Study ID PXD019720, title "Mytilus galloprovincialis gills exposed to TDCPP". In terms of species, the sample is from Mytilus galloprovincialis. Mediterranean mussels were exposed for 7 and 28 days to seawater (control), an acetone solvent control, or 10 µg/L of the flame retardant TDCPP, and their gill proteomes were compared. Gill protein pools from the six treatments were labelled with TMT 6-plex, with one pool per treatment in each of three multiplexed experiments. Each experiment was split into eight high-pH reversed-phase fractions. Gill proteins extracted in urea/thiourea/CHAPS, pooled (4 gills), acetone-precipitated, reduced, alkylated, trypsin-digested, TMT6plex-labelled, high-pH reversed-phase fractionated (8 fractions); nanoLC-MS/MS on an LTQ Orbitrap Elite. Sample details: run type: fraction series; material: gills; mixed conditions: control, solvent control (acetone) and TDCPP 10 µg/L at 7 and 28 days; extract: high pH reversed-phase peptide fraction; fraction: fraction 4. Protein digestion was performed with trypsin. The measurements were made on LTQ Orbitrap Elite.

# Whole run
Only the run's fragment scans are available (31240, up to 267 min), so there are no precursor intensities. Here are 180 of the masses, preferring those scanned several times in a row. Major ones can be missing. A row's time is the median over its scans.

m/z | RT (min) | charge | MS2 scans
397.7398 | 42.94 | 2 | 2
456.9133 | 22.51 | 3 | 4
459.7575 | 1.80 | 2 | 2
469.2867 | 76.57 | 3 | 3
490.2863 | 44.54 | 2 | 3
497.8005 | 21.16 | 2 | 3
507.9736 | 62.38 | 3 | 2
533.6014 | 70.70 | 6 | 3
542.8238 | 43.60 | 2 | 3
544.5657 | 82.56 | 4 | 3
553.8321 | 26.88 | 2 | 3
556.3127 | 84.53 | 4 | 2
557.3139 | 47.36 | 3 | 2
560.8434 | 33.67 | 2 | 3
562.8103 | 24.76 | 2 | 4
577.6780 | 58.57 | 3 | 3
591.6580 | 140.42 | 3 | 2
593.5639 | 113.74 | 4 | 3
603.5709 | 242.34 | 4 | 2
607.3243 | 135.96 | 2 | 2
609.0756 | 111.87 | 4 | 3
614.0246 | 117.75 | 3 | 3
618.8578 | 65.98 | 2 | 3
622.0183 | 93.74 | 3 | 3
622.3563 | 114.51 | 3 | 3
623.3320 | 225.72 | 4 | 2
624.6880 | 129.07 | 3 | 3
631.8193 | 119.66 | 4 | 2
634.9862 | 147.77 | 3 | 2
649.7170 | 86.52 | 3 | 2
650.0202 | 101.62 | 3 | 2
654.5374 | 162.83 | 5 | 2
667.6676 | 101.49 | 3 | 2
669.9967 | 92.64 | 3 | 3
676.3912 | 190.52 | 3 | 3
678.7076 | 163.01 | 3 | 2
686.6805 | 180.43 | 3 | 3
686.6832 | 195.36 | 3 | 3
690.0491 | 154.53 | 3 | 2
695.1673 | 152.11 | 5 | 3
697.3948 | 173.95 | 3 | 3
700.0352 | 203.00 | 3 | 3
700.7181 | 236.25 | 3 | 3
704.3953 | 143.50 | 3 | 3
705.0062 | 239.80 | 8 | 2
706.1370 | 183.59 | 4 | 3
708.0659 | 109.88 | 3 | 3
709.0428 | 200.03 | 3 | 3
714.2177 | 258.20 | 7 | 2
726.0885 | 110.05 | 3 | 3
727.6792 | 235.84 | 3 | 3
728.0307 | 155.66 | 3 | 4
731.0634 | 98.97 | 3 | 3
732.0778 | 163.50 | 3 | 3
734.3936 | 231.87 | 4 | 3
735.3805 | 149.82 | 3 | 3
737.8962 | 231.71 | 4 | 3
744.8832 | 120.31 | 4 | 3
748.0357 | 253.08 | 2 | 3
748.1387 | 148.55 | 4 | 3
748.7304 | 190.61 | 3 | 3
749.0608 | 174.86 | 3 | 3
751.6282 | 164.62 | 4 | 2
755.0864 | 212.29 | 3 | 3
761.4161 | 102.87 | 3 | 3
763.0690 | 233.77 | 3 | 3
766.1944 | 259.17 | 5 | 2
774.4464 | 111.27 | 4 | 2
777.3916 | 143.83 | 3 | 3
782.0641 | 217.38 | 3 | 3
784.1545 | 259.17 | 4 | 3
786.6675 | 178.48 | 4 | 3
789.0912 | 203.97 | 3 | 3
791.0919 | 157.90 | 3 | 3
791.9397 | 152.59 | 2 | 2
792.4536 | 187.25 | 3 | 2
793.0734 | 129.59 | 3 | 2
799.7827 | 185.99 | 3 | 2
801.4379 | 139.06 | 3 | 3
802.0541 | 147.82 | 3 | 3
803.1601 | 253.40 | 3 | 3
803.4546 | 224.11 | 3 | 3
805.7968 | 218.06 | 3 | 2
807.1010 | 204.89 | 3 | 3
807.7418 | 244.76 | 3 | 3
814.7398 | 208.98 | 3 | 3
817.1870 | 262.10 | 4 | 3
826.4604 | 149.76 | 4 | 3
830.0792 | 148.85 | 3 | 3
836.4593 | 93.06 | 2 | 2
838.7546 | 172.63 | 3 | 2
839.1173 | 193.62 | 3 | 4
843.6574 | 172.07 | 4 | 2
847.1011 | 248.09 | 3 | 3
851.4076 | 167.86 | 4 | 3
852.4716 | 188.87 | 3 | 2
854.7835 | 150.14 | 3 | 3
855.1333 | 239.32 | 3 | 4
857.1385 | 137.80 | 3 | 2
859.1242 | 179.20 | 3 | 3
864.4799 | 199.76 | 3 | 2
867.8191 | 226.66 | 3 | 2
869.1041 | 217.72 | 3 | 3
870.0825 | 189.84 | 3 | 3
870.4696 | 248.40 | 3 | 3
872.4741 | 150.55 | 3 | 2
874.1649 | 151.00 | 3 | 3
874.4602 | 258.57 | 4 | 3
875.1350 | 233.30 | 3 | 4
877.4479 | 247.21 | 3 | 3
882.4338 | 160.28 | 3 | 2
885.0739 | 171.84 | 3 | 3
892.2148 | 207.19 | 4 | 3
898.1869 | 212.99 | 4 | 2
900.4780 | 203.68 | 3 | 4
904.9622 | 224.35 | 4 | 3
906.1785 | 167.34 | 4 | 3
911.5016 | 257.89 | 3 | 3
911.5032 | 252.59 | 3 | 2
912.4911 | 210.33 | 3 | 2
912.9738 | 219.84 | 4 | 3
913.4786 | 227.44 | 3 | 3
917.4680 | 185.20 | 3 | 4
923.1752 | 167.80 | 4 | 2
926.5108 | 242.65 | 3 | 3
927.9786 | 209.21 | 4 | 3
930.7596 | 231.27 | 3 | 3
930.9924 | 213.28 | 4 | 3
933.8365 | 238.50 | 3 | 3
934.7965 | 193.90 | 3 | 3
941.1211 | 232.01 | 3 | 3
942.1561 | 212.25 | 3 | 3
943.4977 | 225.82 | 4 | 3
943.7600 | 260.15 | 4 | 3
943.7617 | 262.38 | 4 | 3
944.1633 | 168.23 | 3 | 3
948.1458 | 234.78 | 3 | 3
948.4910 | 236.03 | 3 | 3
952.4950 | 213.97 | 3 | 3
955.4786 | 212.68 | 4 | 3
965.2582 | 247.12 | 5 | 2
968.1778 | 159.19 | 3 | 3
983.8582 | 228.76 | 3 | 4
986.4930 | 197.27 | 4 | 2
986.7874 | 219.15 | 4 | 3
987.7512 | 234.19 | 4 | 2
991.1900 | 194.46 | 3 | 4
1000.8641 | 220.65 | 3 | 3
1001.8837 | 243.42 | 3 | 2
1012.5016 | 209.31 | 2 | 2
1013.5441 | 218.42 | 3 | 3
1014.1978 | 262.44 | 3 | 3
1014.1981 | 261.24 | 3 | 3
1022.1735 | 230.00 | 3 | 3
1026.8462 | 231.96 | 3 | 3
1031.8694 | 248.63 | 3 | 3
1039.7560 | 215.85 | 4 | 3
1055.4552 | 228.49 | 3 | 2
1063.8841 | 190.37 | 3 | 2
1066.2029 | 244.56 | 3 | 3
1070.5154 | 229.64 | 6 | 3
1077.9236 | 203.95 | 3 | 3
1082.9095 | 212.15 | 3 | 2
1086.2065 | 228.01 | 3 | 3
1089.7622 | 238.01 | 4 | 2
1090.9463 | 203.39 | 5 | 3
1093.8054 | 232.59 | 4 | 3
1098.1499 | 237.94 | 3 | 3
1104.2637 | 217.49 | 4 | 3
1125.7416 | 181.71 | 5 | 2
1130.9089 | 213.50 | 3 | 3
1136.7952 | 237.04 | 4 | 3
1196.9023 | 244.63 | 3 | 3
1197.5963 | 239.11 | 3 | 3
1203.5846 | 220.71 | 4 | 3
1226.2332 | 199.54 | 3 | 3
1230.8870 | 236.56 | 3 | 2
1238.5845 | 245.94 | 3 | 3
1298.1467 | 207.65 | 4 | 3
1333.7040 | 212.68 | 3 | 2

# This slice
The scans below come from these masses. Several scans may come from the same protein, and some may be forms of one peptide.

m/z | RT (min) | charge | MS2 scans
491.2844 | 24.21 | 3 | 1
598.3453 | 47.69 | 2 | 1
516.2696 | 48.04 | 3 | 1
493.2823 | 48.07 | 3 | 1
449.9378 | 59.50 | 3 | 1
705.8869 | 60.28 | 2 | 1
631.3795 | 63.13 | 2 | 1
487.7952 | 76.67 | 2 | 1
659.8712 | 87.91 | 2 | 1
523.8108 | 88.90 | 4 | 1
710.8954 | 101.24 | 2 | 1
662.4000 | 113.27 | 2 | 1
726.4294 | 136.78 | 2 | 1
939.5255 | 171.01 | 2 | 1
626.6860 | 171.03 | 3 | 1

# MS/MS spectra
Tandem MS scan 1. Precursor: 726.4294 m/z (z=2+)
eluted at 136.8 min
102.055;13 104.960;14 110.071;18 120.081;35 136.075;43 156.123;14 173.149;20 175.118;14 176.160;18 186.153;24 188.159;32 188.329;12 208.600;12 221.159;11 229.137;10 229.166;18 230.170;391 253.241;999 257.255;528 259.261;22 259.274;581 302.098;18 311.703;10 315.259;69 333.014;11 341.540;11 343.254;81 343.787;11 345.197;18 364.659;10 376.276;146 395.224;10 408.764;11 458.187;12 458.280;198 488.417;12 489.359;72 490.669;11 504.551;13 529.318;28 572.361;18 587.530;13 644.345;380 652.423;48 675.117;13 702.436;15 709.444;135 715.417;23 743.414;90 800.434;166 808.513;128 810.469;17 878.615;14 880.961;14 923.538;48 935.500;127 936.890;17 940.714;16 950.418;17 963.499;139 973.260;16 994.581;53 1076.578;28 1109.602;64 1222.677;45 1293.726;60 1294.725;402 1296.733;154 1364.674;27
Assigned peaks: 376.276 [y1], 489.359 [y2], 652.423 [y3], 709.444 [y4], 808.513 [y5], 923.538 [y6], 994.581 [y7], 1109.602 [y8], 343.254 [b1], 458.280 [b2], 529.318 [b3], 644.345 [b4], 743.414 [b5], 800.434 [b6], 963.499 [b7], 1076.578 [b8], 315.259 [a1], 715.417 [a5], 935.500 [a7], 302.098 [internal DAD], 136.075 [Y immonium], 230.170 [cleaved tag]
Candidates: {"[TMT6plex]-LDADVGYLK[TMT6plex]": 0.99}
Source protein: Link domain-containing protein (MGAL_10B058414, A0A8B6BRW7)

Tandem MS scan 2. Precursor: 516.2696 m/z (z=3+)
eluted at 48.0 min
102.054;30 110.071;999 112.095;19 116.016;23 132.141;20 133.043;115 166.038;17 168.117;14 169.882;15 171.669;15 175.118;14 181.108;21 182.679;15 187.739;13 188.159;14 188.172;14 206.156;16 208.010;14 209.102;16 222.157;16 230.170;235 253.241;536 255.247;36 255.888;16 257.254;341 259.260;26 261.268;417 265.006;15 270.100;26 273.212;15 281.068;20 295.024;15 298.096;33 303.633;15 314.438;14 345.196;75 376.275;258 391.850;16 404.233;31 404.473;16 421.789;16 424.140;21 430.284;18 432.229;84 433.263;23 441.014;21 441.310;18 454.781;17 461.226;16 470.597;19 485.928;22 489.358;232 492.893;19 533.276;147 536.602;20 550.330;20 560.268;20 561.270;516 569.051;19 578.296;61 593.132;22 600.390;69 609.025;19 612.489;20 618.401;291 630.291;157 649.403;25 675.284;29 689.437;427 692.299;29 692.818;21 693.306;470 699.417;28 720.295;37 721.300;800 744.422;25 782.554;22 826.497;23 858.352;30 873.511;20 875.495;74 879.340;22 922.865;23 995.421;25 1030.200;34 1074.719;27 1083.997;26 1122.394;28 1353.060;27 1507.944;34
Assigned peaks: 376.275 [y1], 489.358 [y2], 618.401 [y3], 689.437 [y4], 826.497 [y5], 345.196 [b1], 432.229 [b2], 561.270 [b3], 721.300 [b4], 858.352 [b5], 600.390 [y3-18], 404.233 [a2], 533.276 [a3], 693.306 [a4], 181.108 [internal HA-28], 209.102 [internal HA], 270.100 [internal C[Carbamidomethyl]H-28], 298.096 [internal C[Carbamidomethyl]H], 102.054 [E immonium], 110.071 [H immonium], 133.043 [C(cam) immonium], 230.170 [cleaved tag]
Candidates: {"[TMT6plex]-DSEC[Carbamidomethyl]HAELK[TMT6plex]": 0.99}
Source protein: Link domain-containing protein (MGAL_10B058414, A0A8B6BRW7)

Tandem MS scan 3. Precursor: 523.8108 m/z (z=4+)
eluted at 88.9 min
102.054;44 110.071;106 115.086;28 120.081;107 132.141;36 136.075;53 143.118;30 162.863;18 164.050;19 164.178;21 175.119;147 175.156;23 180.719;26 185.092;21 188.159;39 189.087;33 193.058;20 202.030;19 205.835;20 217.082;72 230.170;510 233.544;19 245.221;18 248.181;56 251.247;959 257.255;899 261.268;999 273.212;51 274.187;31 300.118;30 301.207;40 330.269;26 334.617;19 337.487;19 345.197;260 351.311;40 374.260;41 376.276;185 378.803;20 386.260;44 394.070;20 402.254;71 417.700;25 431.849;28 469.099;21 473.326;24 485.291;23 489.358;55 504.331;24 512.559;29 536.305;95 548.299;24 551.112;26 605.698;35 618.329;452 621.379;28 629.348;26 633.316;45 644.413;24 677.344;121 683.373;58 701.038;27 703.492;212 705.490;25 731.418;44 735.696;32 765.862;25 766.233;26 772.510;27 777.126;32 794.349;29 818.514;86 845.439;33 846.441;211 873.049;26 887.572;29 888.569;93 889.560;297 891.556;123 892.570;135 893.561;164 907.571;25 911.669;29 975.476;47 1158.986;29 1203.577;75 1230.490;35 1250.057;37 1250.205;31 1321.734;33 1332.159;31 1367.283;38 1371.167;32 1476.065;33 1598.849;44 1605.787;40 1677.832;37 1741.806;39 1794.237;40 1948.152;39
Assigned peaks: 175.119 [y1], 301.207 [b1], 402.254 [b2], 618.329 [b4], 731.418 [b5], 846.441 [b6], 975.476 [b7], 1203.577 [b9], 485.291 [b3-18], 273.212 [a1], 374.260 [a2], 102.054 [E immonium], 230.170 [cleaved tag]
Candidates: {"[TMT6plex]-ATTDLDELDK[TMT6plex]K[TMT6plex]R": 0.90}
Source protein: EF-hand domain-containing protein (MGAL_10B091228, A0A8B6GRW9)

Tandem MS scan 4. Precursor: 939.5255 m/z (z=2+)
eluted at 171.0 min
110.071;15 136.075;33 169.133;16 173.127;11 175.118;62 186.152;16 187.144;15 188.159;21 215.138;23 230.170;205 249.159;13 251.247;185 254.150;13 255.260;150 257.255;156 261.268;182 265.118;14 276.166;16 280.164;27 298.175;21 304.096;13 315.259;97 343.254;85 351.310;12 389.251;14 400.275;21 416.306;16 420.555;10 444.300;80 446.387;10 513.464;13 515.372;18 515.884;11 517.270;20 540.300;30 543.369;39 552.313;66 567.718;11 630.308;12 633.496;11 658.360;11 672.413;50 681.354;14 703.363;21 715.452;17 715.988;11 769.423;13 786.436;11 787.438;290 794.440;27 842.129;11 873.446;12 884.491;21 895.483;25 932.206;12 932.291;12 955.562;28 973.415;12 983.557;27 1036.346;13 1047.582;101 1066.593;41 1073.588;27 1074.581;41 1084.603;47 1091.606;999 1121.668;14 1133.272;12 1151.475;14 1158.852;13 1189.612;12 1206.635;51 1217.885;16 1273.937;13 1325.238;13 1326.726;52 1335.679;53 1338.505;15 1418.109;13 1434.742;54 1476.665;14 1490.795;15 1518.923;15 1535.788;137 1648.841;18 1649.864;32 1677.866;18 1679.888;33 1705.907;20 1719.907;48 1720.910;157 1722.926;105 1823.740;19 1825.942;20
Assigned peaks: 175.118 [y1], 276.166 [y2], 389.251 [y3], 552.313 [y4], 681.354 [y5], 794.440 [y6], 895.483 [y7], 1091.606 [y9], 1206.635 [y10], 1335.679 [y11], 1434.742 [y12], 1535.788 [y13], 343.254 [b1], 444.300 [b2], 543.369 [b3], 672.413 [b4], 787.438 [b5], 884.491 [b6], 983.557 [b7], 1084.603 [b8], 1326.726 [b10], 1073.588 [y9-18], 1074.581 [y9-17], 1189.612 [y10-17], 769.423 [b5-18], 1066.593 [b8-18], 315.259 [a1], 416.306 [a2], 515.372 [a3], 955.562 [a7], 187.144 [internal TL-28], 215.138 [internal TL], 280.164 [internal PVT-18], 298.175 [internal PVT], 540.300 [internal PVTLE], 703.363 [internal PVTLEY], 136.075 [Y immonium], 230.170 [cleaved tag]
Candidates: {"[TMT6plex]-LTVEDPVTLEYITR": 0.99}
Source protein: Proteasome subunit alpha type (MGAL_10B051070, A0A8B6HUT7)

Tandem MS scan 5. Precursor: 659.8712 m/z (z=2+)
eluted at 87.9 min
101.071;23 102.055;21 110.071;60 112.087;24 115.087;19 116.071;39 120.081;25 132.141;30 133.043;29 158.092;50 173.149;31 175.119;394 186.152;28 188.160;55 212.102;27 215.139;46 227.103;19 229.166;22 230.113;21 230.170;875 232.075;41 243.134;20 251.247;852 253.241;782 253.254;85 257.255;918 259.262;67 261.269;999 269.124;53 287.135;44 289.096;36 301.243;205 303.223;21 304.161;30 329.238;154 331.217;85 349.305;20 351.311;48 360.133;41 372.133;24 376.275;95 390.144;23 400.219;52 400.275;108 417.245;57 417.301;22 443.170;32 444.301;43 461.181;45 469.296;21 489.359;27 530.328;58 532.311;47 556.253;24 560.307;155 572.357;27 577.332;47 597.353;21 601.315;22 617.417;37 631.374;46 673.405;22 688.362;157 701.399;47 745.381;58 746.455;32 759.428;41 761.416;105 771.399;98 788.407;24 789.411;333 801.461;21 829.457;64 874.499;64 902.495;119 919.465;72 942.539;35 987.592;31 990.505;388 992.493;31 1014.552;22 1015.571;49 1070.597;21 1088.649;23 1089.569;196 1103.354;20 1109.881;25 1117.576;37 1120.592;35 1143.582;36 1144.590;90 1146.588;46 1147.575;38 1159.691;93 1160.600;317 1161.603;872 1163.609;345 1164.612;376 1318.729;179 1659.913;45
Assigned peaks: 175.119 [y1], 304.161 [y2], 417.245 [y3], 530.328 [y4], 631.374 [y5], 759.428 [y6], 919.465 [y7], 990.505 [y8], 329.238 [b1], 400.275 [b2], 560.307 [b3], 688.362 [b4], 789.411 [b5], 902.495 [b6], 1015.571 [b7], 158.092 [y1-17], 287.135 [y2-17], 400.219 [y3-17], 771.399 [b5-18], 301.243 [a1], 532.311 [a3], 761.416 [a5], 874.499 [a6], 1318.729 [precursor], 360.133 [internal AC[Carbamidomethyl]Q], 372.133 [internal C[Carbamidomethyl]QT-18], 390.144 [internal C[Carbamidomethyl]QT], 461.181 [internal AC[Carbamidomethyl]QT], 101.071 [Q immonium], 102.055 [E immonium], 112.087 [R-17 immonium], 133.043 [C(cam) immonium], 230.170 [cleaved tag]
Candidates: {"[TMT6plex]-VAC[Carbamidomethyl]QTILER": 0.99}
Source protein: Putative selenate reductase molybdopterin-binding subunit (MGAL_10B083158, A0A8B6D0K8)

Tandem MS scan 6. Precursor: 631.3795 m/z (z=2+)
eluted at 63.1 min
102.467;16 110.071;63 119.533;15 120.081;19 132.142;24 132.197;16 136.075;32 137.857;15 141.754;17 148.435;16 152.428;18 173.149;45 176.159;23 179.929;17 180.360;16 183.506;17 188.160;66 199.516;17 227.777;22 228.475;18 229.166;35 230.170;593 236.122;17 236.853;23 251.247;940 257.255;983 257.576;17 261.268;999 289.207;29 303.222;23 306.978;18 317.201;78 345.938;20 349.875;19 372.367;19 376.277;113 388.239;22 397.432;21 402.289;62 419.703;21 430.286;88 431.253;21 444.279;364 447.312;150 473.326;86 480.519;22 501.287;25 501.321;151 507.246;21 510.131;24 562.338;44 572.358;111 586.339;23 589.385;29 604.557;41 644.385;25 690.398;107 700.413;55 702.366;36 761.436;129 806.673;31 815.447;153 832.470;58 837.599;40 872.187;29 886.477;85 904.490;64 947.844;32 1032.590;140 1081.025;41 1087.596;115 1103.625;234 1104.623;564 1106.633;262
Assigned peaks: 376.277 [y1], 447.312 [y2], 562.338 [y3], 690.398 [y4], 761.436 [y5], 832.470 [y6], 317.201 [b1], 430.286 [b2], 501.321 [b3], 572.358 [b4], 700.413 [b5], 815.447 [b6], 886.477 [b7], 289.207 [a1], 402.289 [a2], 473.326 [a3], 230.170 [cleaved tag]
Candidates: {"[TMT6plex]-SLAAQDAK[TMT6plex]": 0.99}
Source protein: Mitochondrial pyruvate carrier (MGAL_10B087228, A0A8B6C3D2)

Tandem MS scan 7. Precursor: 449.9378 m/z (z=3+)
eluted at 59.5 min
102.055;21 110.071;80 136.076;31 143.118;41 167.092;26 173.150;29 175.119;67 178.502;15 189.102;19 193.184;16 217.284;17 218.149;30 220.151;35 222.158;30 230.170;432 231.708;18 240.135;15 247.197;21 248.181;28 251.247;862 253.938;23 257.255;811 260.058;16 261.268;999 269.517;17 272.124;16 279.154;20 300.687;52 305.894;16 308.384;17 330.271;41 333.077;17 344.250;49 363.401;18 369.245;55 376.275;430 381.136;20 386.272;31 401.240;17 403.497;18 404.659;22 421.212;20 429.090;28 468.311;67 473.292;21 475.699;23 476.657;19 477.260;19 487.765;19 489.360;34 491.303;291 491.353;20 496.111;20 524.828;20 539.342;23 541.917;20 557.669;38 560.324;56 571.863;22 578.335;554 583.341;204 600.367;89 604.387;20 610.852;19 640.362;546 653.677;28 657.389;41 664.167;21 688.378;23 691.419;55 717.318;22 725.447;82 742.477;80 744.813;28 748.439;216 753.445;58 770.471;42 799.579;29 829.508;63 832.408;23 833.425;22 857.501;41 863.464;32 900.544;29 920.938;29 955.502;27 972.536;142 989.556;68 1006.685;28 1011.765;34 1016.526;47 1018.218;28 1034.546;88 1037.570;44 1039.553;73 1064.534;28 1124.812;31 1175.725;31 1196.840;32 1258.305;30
Assigned peaks: 376.275 [y1], 491.303 [y2], 578.335 [y3], 691.419 [y4], 748.439 [y5], 863.464 [y6], 386.272 [b1], 600.367 [b3], 300.687 [b3^2], 657.389 [b4], 770.471 [b5], 857.501 [b6], 972.536 [b7], 473.292 [y2-18], 560.324 [y3-18], 468.311 [b2-17], 583.341 [b3-17], 640.362 [b4-17], 753.445 [b5-17], 955.502 [b7-17], 742.477 [a5], 829.508 [a6], 272.124 [internal VDG], 230.170 [cleaved tag]
Candidates: {"[TMT6plex]-RVDGLSDK[TMT6plex]": 0.99}
Source protein: Blocked early in transport 1 (MGAL_10B000132, A0A8B6HSN2)

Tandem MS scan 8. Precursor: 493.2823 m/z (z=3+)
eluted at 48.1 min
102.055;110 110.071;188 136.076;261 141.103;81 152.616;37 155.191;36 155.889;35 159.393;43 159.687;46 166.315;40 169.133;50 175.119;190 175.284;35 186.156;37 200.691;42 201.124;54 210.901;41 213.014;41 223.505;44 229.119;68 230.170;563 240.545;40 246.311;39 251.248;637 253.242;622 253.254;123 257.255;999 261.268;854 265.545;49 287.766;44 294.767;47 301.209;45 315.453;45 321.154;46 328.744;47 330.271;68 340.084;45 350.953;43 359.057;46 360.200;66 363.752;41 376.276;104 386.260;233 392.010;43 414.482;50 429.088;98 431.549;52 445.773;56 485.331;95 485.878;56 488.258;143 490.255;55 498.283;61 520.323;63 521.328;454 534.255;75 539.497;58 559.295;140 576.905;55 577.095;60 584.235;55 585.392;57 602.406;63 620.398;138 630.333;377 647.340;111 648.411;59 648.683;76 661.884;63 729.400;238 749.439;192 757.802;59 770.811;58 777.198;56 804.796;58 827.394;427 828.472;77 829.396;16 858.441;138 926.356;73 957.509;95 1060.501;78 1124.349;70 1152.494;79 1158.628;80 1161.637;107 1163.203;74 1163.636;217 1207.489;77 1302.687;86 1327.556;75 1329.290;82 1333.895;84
Assigned peaks: 175.119 [y1], 360.200 [y3], 488.258 [y4], 559.295 [y5], 630.333 [y6], 729.400 [y7], 858.441 [y8], 957.509 [y9], 521.328 [b2], 620.398 [b3], 749.439 [b4], 102.055 [E immonium], 136.076 [Y immonium], 230.170 [cleaved tag]
Candidates: {"YK[TMT6plex]VEVAAQANR": 0.99}
Source protein: 14-3-3 protein gamma/eta (MGAL_10B084759, A0A8B6CDR3)

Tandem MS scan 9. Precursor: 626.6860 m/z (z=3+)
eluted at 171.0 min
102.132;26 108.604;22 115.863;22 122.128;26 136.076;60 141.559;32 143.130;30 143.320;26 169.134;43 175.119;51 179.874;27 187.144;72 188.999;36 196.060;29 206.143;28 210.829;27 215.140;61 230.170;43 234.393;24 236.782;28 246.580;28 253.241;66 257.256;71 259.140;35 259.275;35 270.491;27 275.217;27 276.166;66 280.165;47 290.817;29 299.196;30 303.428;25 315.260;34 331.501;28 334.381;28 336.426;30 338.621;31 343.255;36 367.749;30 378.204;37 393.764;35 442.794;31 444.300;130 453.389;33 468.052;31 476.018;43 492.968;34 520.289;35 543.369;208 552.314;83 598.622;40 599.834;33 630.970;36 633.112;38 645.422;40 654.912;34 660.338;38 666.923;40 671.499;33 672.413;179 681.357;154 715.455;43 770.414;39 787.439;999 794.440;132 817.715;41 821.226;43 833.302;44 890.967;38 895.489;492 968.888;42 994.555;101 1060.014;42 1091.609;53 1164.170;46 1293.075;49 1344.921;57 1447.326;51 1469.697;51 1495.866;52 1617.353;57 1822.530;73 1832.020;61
The same neutral mass as scan 4, in a different charge state and at about the same time. Recurring here: scan 4's b5, y1, y2, y4, y5, y6, y7 and y9.
Assigned peaks: 175.119 [y1], 276.166 [y2], 552.314 [y4], 681.357 [y5], 794.440 [y6], 895.489 [y7], 994.555 [y8], 1091.609 [y9], 343.255 [b1], 444.300 [b2], 543.369 [b3], 672.413 [b4], 787.439 [b5], 259.140 [y2-17], 315.260 [a1], 187.144 [internal TL-28], 215.140 [internal TL], 378.204 [internal YIT], 136.076 [Y immonium], 230.170 [cleaved tag]
Candidates: {"[TMT6plex]-LTVEDPVTLEYITR": 0.99}
Source protein: Proteasome subunit alpha type (MGAL_10B051070, A0A8B6HUT7)

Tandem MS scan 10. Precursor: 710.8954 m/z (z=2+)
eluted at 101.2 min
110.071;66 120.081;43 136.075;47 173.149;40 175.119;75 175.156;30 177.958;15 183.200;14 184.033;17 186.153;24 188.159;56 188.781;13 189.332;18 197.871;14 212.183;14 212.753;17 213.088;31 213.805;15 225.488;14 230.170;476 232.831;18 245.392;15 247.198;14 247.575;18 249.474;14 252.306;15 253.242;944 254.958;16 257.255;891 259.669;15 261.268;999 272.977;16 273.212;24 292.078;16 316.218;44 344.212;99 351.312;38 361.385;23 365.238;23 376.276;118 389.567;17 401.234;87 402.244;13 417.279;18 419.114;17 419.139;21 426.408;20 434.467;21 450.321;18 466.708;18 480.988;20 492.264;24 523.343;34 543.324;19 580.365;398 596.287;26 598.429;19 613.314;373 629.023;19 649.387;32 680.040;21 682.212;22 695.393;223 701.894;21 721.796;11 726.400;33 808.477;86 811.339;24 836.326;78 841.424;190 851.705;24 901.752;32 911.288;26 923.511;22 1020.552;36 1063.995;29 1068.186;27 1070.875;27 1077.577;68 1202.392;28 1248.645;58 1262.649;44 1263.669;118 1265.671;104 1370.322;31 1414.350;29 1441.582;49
Assigned peaks: 376.276 [y1], 523.343 [y2], 580.365 [y3], 695.393 [y4], 808.477 [y5], 923.511 [y6], 1020.552 [y7], 1077.577 [y8], 344.212 [b1], 401.234 [b2], 613.314 [b4], 726.400 [b5], 841.424 [b6], 596.287 [b4-17], 316.218 [a1], 701.894 [precursor-18^2], 120.081 [F immonium], 230.170 [cleaved tag]
Candidates: {"[TMT6plex]-NGPDIN[Deamidated]GFK[TMT6plex]": 0.99}
Source protein: Link domain-containing protein (MGAL_10B058414, A0A8B6BRW7)

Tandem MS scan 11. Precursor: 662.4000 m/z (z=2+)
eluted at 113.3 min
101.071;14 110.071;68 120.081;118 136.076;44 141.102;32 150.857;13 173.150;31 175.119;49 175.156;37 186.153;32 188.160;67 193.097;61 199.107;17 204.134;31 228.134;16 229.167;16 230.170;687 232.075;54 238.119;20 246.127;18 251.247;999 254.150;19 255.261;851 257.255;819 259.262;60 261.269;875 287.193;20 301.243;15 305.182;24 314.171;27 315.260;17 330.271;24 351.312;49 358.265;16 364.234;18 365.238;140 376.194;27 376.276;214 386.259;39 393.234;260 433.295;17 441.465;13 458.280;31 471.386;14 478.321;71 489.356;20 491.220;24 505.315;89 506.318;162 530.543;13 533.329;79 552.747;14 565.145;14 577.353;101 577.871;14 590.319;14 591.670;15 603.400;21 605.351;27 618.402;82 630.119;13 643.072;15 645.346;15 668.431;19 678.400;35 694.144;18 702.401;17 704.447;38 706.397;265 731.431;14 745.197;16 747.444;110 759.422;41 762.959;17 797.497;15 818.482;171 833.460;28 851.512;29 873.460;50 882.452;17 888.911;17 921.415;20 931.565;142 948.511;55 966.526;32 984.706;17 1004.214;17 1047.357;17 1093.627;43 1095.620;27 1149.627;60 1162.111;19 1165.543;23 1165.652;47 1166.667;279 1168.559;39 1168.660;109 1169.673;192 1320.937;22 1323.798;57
Assigned peaks: 376.276 [y1], 505.315 [y2], 618.402 [y3], 747.444 [y4], 818.482 [y5], 931.565 [y6], 393.234 [b1], 506.318 [b2], 577.353 [b3], 706.397 [b4], 358.265 [y1-18], 365.238 [a1], 478.321 [a2], 678.400 [a4], 1323.798 [precursor], 314.171 [internal IAE], 136.076 [Y immonium], 230.170 [cleaved tag]
Candidates: {"[TMT6plex]-YIAEIEK[TMT6plex]": 0.98}
Source protein: Proteasome subunit alpha type (MGAL_10B051070, A0A8B6HUT7)

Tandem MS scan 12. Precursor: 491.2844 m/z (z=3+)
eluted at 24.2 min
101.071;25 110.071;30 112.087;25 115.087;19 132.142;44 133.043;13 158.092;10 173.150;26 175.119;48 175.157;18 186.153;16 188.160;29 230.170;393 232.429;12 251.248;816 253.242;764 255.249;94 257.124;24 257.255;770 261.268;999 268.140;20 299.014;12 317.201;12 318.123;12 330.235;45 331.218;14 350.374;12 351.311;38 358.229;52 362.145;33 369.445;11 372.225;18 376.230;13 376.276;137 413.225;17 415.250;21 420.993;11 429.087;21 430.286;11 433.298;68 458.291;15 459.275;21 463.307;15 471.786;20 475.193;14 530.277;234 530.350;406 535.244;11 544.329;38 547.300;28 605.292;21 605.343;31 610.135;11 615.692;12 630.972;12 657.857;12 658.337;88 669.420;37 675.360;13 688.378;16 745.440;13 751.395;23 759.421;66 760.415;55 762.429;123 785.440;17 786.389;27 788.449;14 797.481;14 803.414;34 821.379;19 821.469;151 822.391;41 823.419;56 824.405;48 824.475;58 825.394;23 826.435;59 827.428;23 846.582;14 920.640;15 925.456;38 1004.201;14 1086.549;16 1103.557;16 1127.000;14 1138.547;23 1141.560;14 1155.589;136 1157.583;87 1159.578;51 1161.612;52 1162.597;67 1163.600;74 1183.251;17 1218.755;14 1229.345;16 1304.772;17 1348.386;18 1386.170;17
Assigned peaks: 376.276 [y1], 433.298 [y2], 530.350 [y3], 471.786 [y6^2], 358.229 [b1], 415.250 [b2], 530.277 [b3], 658.337 [b4], 786.389 [b5], 669.420 [y4-17], 797.481 [y5-17], 330.235 [a1], 101.071 [Q immonium], 112.087 [R-17 immonium], 230.170 [cleaved tag]
Candidates: {"[TMT6plex]-QGDQQRPGK[TMT6plex]": 0.99}
Source protein: Calpain-5 (MGAL_10B053571, A0A8B6ENN8)

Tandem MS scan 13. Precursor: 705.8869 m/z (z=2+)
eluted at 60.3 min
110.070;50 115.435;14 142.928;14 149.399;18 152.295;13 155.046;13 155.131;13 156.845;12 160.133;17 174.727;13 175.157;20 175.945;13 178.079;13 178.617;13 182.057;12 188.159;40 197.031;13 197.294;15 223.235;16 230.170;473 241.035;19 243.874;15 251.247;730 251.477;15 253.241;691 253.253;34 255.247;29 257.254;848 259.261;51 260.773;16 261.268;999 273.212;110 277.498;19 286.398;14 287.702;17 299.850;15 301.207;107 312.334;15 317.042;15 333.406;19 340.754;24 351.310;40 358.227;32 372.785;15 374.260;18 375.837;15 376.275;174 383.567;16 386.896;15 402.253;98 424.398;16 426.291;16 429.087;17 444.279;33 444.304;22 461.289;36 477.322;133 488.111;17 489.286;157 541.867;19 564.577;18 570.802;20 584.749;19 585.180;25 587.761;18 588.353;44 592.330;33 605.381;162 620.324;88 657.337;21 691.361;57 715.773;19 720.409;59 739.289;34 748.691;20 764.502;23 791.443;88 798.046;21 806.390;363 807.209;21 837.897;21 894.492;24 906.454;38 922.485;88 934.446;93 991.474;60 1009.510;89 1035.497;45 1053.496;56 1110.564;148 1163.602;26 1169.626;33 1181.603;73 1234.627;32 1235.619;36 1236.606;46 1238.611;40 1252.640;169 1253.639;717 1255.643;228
Assigned peaks: 376.275 [y1], 477.322 [y2], 605.381 [y3], 720.409 [y4], 791.443 [y5], 922.485 [y6], 1009.510 [y7], 1110.564 [y8], 301.207 [b1], 402.253 [b2], 489.286 [b3], 620.324 [b4], 691.361 [b5], 806.390 [b6], 934.446 [b7], 1035.497 [b8], 588.353 [y3-17], 273.212 [a1], 374.260 [a2], 461.289 [a3], 592.330 [a4], 906.454 [a7], 230.170 [cleaved tag]
Candidates: {"[TMT6plex]-ATSMADQTK[TMT6plex]": 0.99}
Source protein: PID domain-containing protein (MGAL_10B082430, A0A8B6CF89)

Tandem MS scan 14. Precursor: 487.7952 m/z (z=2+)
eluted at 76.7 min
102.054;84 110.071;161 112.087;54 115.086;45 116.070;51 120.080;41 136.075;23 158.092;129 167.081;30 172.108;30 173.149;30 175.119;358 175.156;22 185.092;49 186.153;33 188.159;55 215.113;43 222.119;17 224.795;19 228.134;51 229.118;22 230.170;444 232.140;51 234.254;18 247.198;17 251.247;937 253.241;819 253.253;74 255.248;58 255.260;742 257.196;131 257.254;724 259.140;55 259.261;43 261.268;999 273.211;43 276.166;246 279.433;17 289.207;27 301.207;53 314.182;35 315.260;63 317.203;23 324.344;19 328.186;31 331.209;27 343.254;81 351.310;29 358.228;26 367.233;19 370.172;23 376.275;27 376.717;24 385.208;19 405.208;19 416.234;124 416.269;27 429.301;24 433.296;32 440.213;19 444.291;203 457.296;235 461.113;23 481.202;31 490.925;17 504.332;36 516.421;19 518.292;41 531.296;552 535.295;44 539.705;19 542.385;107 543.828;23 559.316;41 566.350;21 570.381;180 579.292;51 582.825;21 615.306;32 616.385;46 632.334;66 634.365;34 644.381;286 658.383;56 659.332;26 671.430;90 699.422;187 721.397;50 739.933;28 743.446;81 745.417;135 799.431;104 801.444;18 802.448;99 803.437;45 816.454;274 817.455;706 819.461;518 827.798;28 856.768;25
Assigned peaks: 175.119 [y1], 232.140 [y2], 331.209 [y3], 444.291 [y4], 559.316 [y5], 658.383 [y6], 317.203 [b1], 416.269 [b2], 531.296 [b3], 644.381 [b4], 743.446 [b5], 158.092 [y1-17], 215.113 [y2-17], 314.182 [y3-17], 289.207 [a1], 616.385 [a4], 112.087 [R-17 immonium], 230.170 [cleaved tag]
Candidates: {"[TMT6plex]-SVDLVGR": 0.99}
Source protein: Calpain-5 (MGAL_10B053571, A0A8B6ENN8)

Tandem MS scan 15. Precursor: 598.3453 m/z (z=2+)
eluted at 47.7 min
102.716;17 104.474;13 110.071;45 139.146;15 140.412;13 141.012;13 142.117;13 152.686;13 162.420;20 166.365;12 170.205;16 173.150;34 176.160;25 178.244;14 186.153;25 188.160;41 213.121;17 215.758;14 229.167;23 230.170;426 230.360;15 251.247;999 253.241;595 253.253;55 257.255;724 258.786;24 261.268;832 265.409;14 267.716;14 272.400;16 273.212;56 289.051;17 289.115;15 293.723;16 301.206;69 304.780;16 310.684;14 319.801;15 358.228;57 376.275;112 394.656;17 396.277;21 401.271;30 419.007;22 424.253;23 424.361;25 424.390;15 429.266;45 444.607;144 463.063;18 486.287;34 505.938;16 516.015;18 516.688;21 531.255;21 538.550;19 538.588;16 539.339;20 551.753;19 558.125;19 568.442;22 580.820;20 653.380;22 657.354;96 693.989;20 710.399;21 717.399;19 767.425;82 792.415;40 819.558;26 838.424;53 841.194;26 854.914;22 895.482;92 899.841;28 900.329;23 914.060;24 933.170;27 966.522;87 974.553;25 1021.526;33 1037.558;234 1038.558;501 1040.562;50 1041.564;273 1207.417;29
Assigned peaks: 376.275 [y1], 539.339 [y2], 653.380 [y3], 710.399 [y4], 767.425 [y5], 895.482 [y7], 301.206 [b1], 358.228 [b2], 429.266 [b3], 486.287 [b4], 657.354 [b6], 273.212 [a1], 401.271 [a3], 230.170 [cleaved tag]
Candidates: {"[TMT6plex]-AGAGGNYK[TMT6plex]": 0.90}
Source protein: FACT complex subunit SSRP1 (MGAL_10B054993, A0A8B6F551)

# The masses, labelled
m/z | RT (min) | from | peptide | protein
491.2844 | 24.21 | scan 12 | [TMT6plex]-QGDQQRPGK[TMT6plex] | Calpain-5 (A0A8B6ENN8)
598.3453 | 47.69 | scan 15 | [TMT6plex]-AGAGGNYK[TMT6plex] | FACT complex subunit SSRP1 (A0A8B6F551)
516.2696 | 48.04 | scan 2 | [TMT6plex]-DSEC[Carbamidomethyl]HAELK[TMT6plex] | Link domain-containing protein (A0A8B6BRW7)
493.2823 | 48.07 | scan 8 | YK[TMT6plex]VEVAAQANR | 14-3-3 protein gamma/eta (A0A8B6CDR3)
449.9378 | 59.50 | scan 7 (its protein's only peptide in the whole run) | [TMT6plex]-RVDGLSDK[TMT6plex] | Blocked early in transport 1 (A0A8B6HSN2) (rests on one peptide)
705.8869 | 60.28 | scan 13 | [TMT6plex]-ATSMADQTK[TMT6plex] | PID domain-containing protein (A0A8B6CF89)
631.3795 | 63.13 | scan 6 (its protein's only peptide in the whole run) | [TMT6plex]-SLAAQDAK[TMT6plex] | Mitochondrial pyruvate carrier (A0A8B6C3D2) (rests on one peptide)
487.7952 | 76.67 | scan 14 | [TMT6plex]-SVDLVGR | Calpain-5 (A0A8B6ENN8)
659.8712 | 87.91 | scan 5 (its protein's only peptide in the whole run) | [TMT6plex]-VAC[Carbamidomethyl]QTILER | Putative selenate reductase molybdopterin-binding subunit (A0A8B6D0K8) (rests on one peptide)
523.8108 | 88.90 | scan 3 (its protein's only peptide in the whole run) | [TMT6plex]-ATTDLDELDK[TMT6plex]K[TMT6plex]R | EF-hand domain-containing protein (A0A8B6GRW9) (rests on one peptide)
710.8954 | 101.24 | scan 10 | [TMT6plex]-NGPDIN[Deamidated]GFK[TMT6plex] | Link domain-containing protein (A0A8B6BRW7)
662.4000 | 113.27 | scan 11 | [TMT6plex]-YIAEIEK[TMT6plex] | Proteasome subunit alpha type (A0A8B6HUT7)
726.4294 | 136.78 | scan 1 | [TMT6plex]-LDADVGYLK[TMT6plex] | Link domain-containing protein (A0A8B6BRW7)
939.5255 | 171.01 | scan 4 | [TMT6plex]-LTVEDPVTLEYITR | Proteasome subunit alpha type (A0A8B6HUT7)
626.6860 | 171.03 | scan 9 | [TMT6plex]-LTVEDPVTLEYITR | Proteasome subunit alpha type (A0A8B6HUT7)

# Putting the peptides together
- Scans 1, 2 and 10: 3 peptides of Link domain-containing protein (MGAL_10B058414, A0A8B6BRW7). These scans cover residues 44-52, 416-424 and 731-739 of its 1078 residues.
- Scans 4, 9 and 11: 2 peptides of Proteasome subunit alpha type (MGAL_10B051070, A0A8B6HUT7). These scans cover residues 98-111 and 230-236 of its 249 residues.
- Scans 12 and 14: 2 peptides of Calpain-5 (MGAL_10B053571, A0A8B6ENN8). These scans cover residues 115-121 and 124-132 of its 146 residues.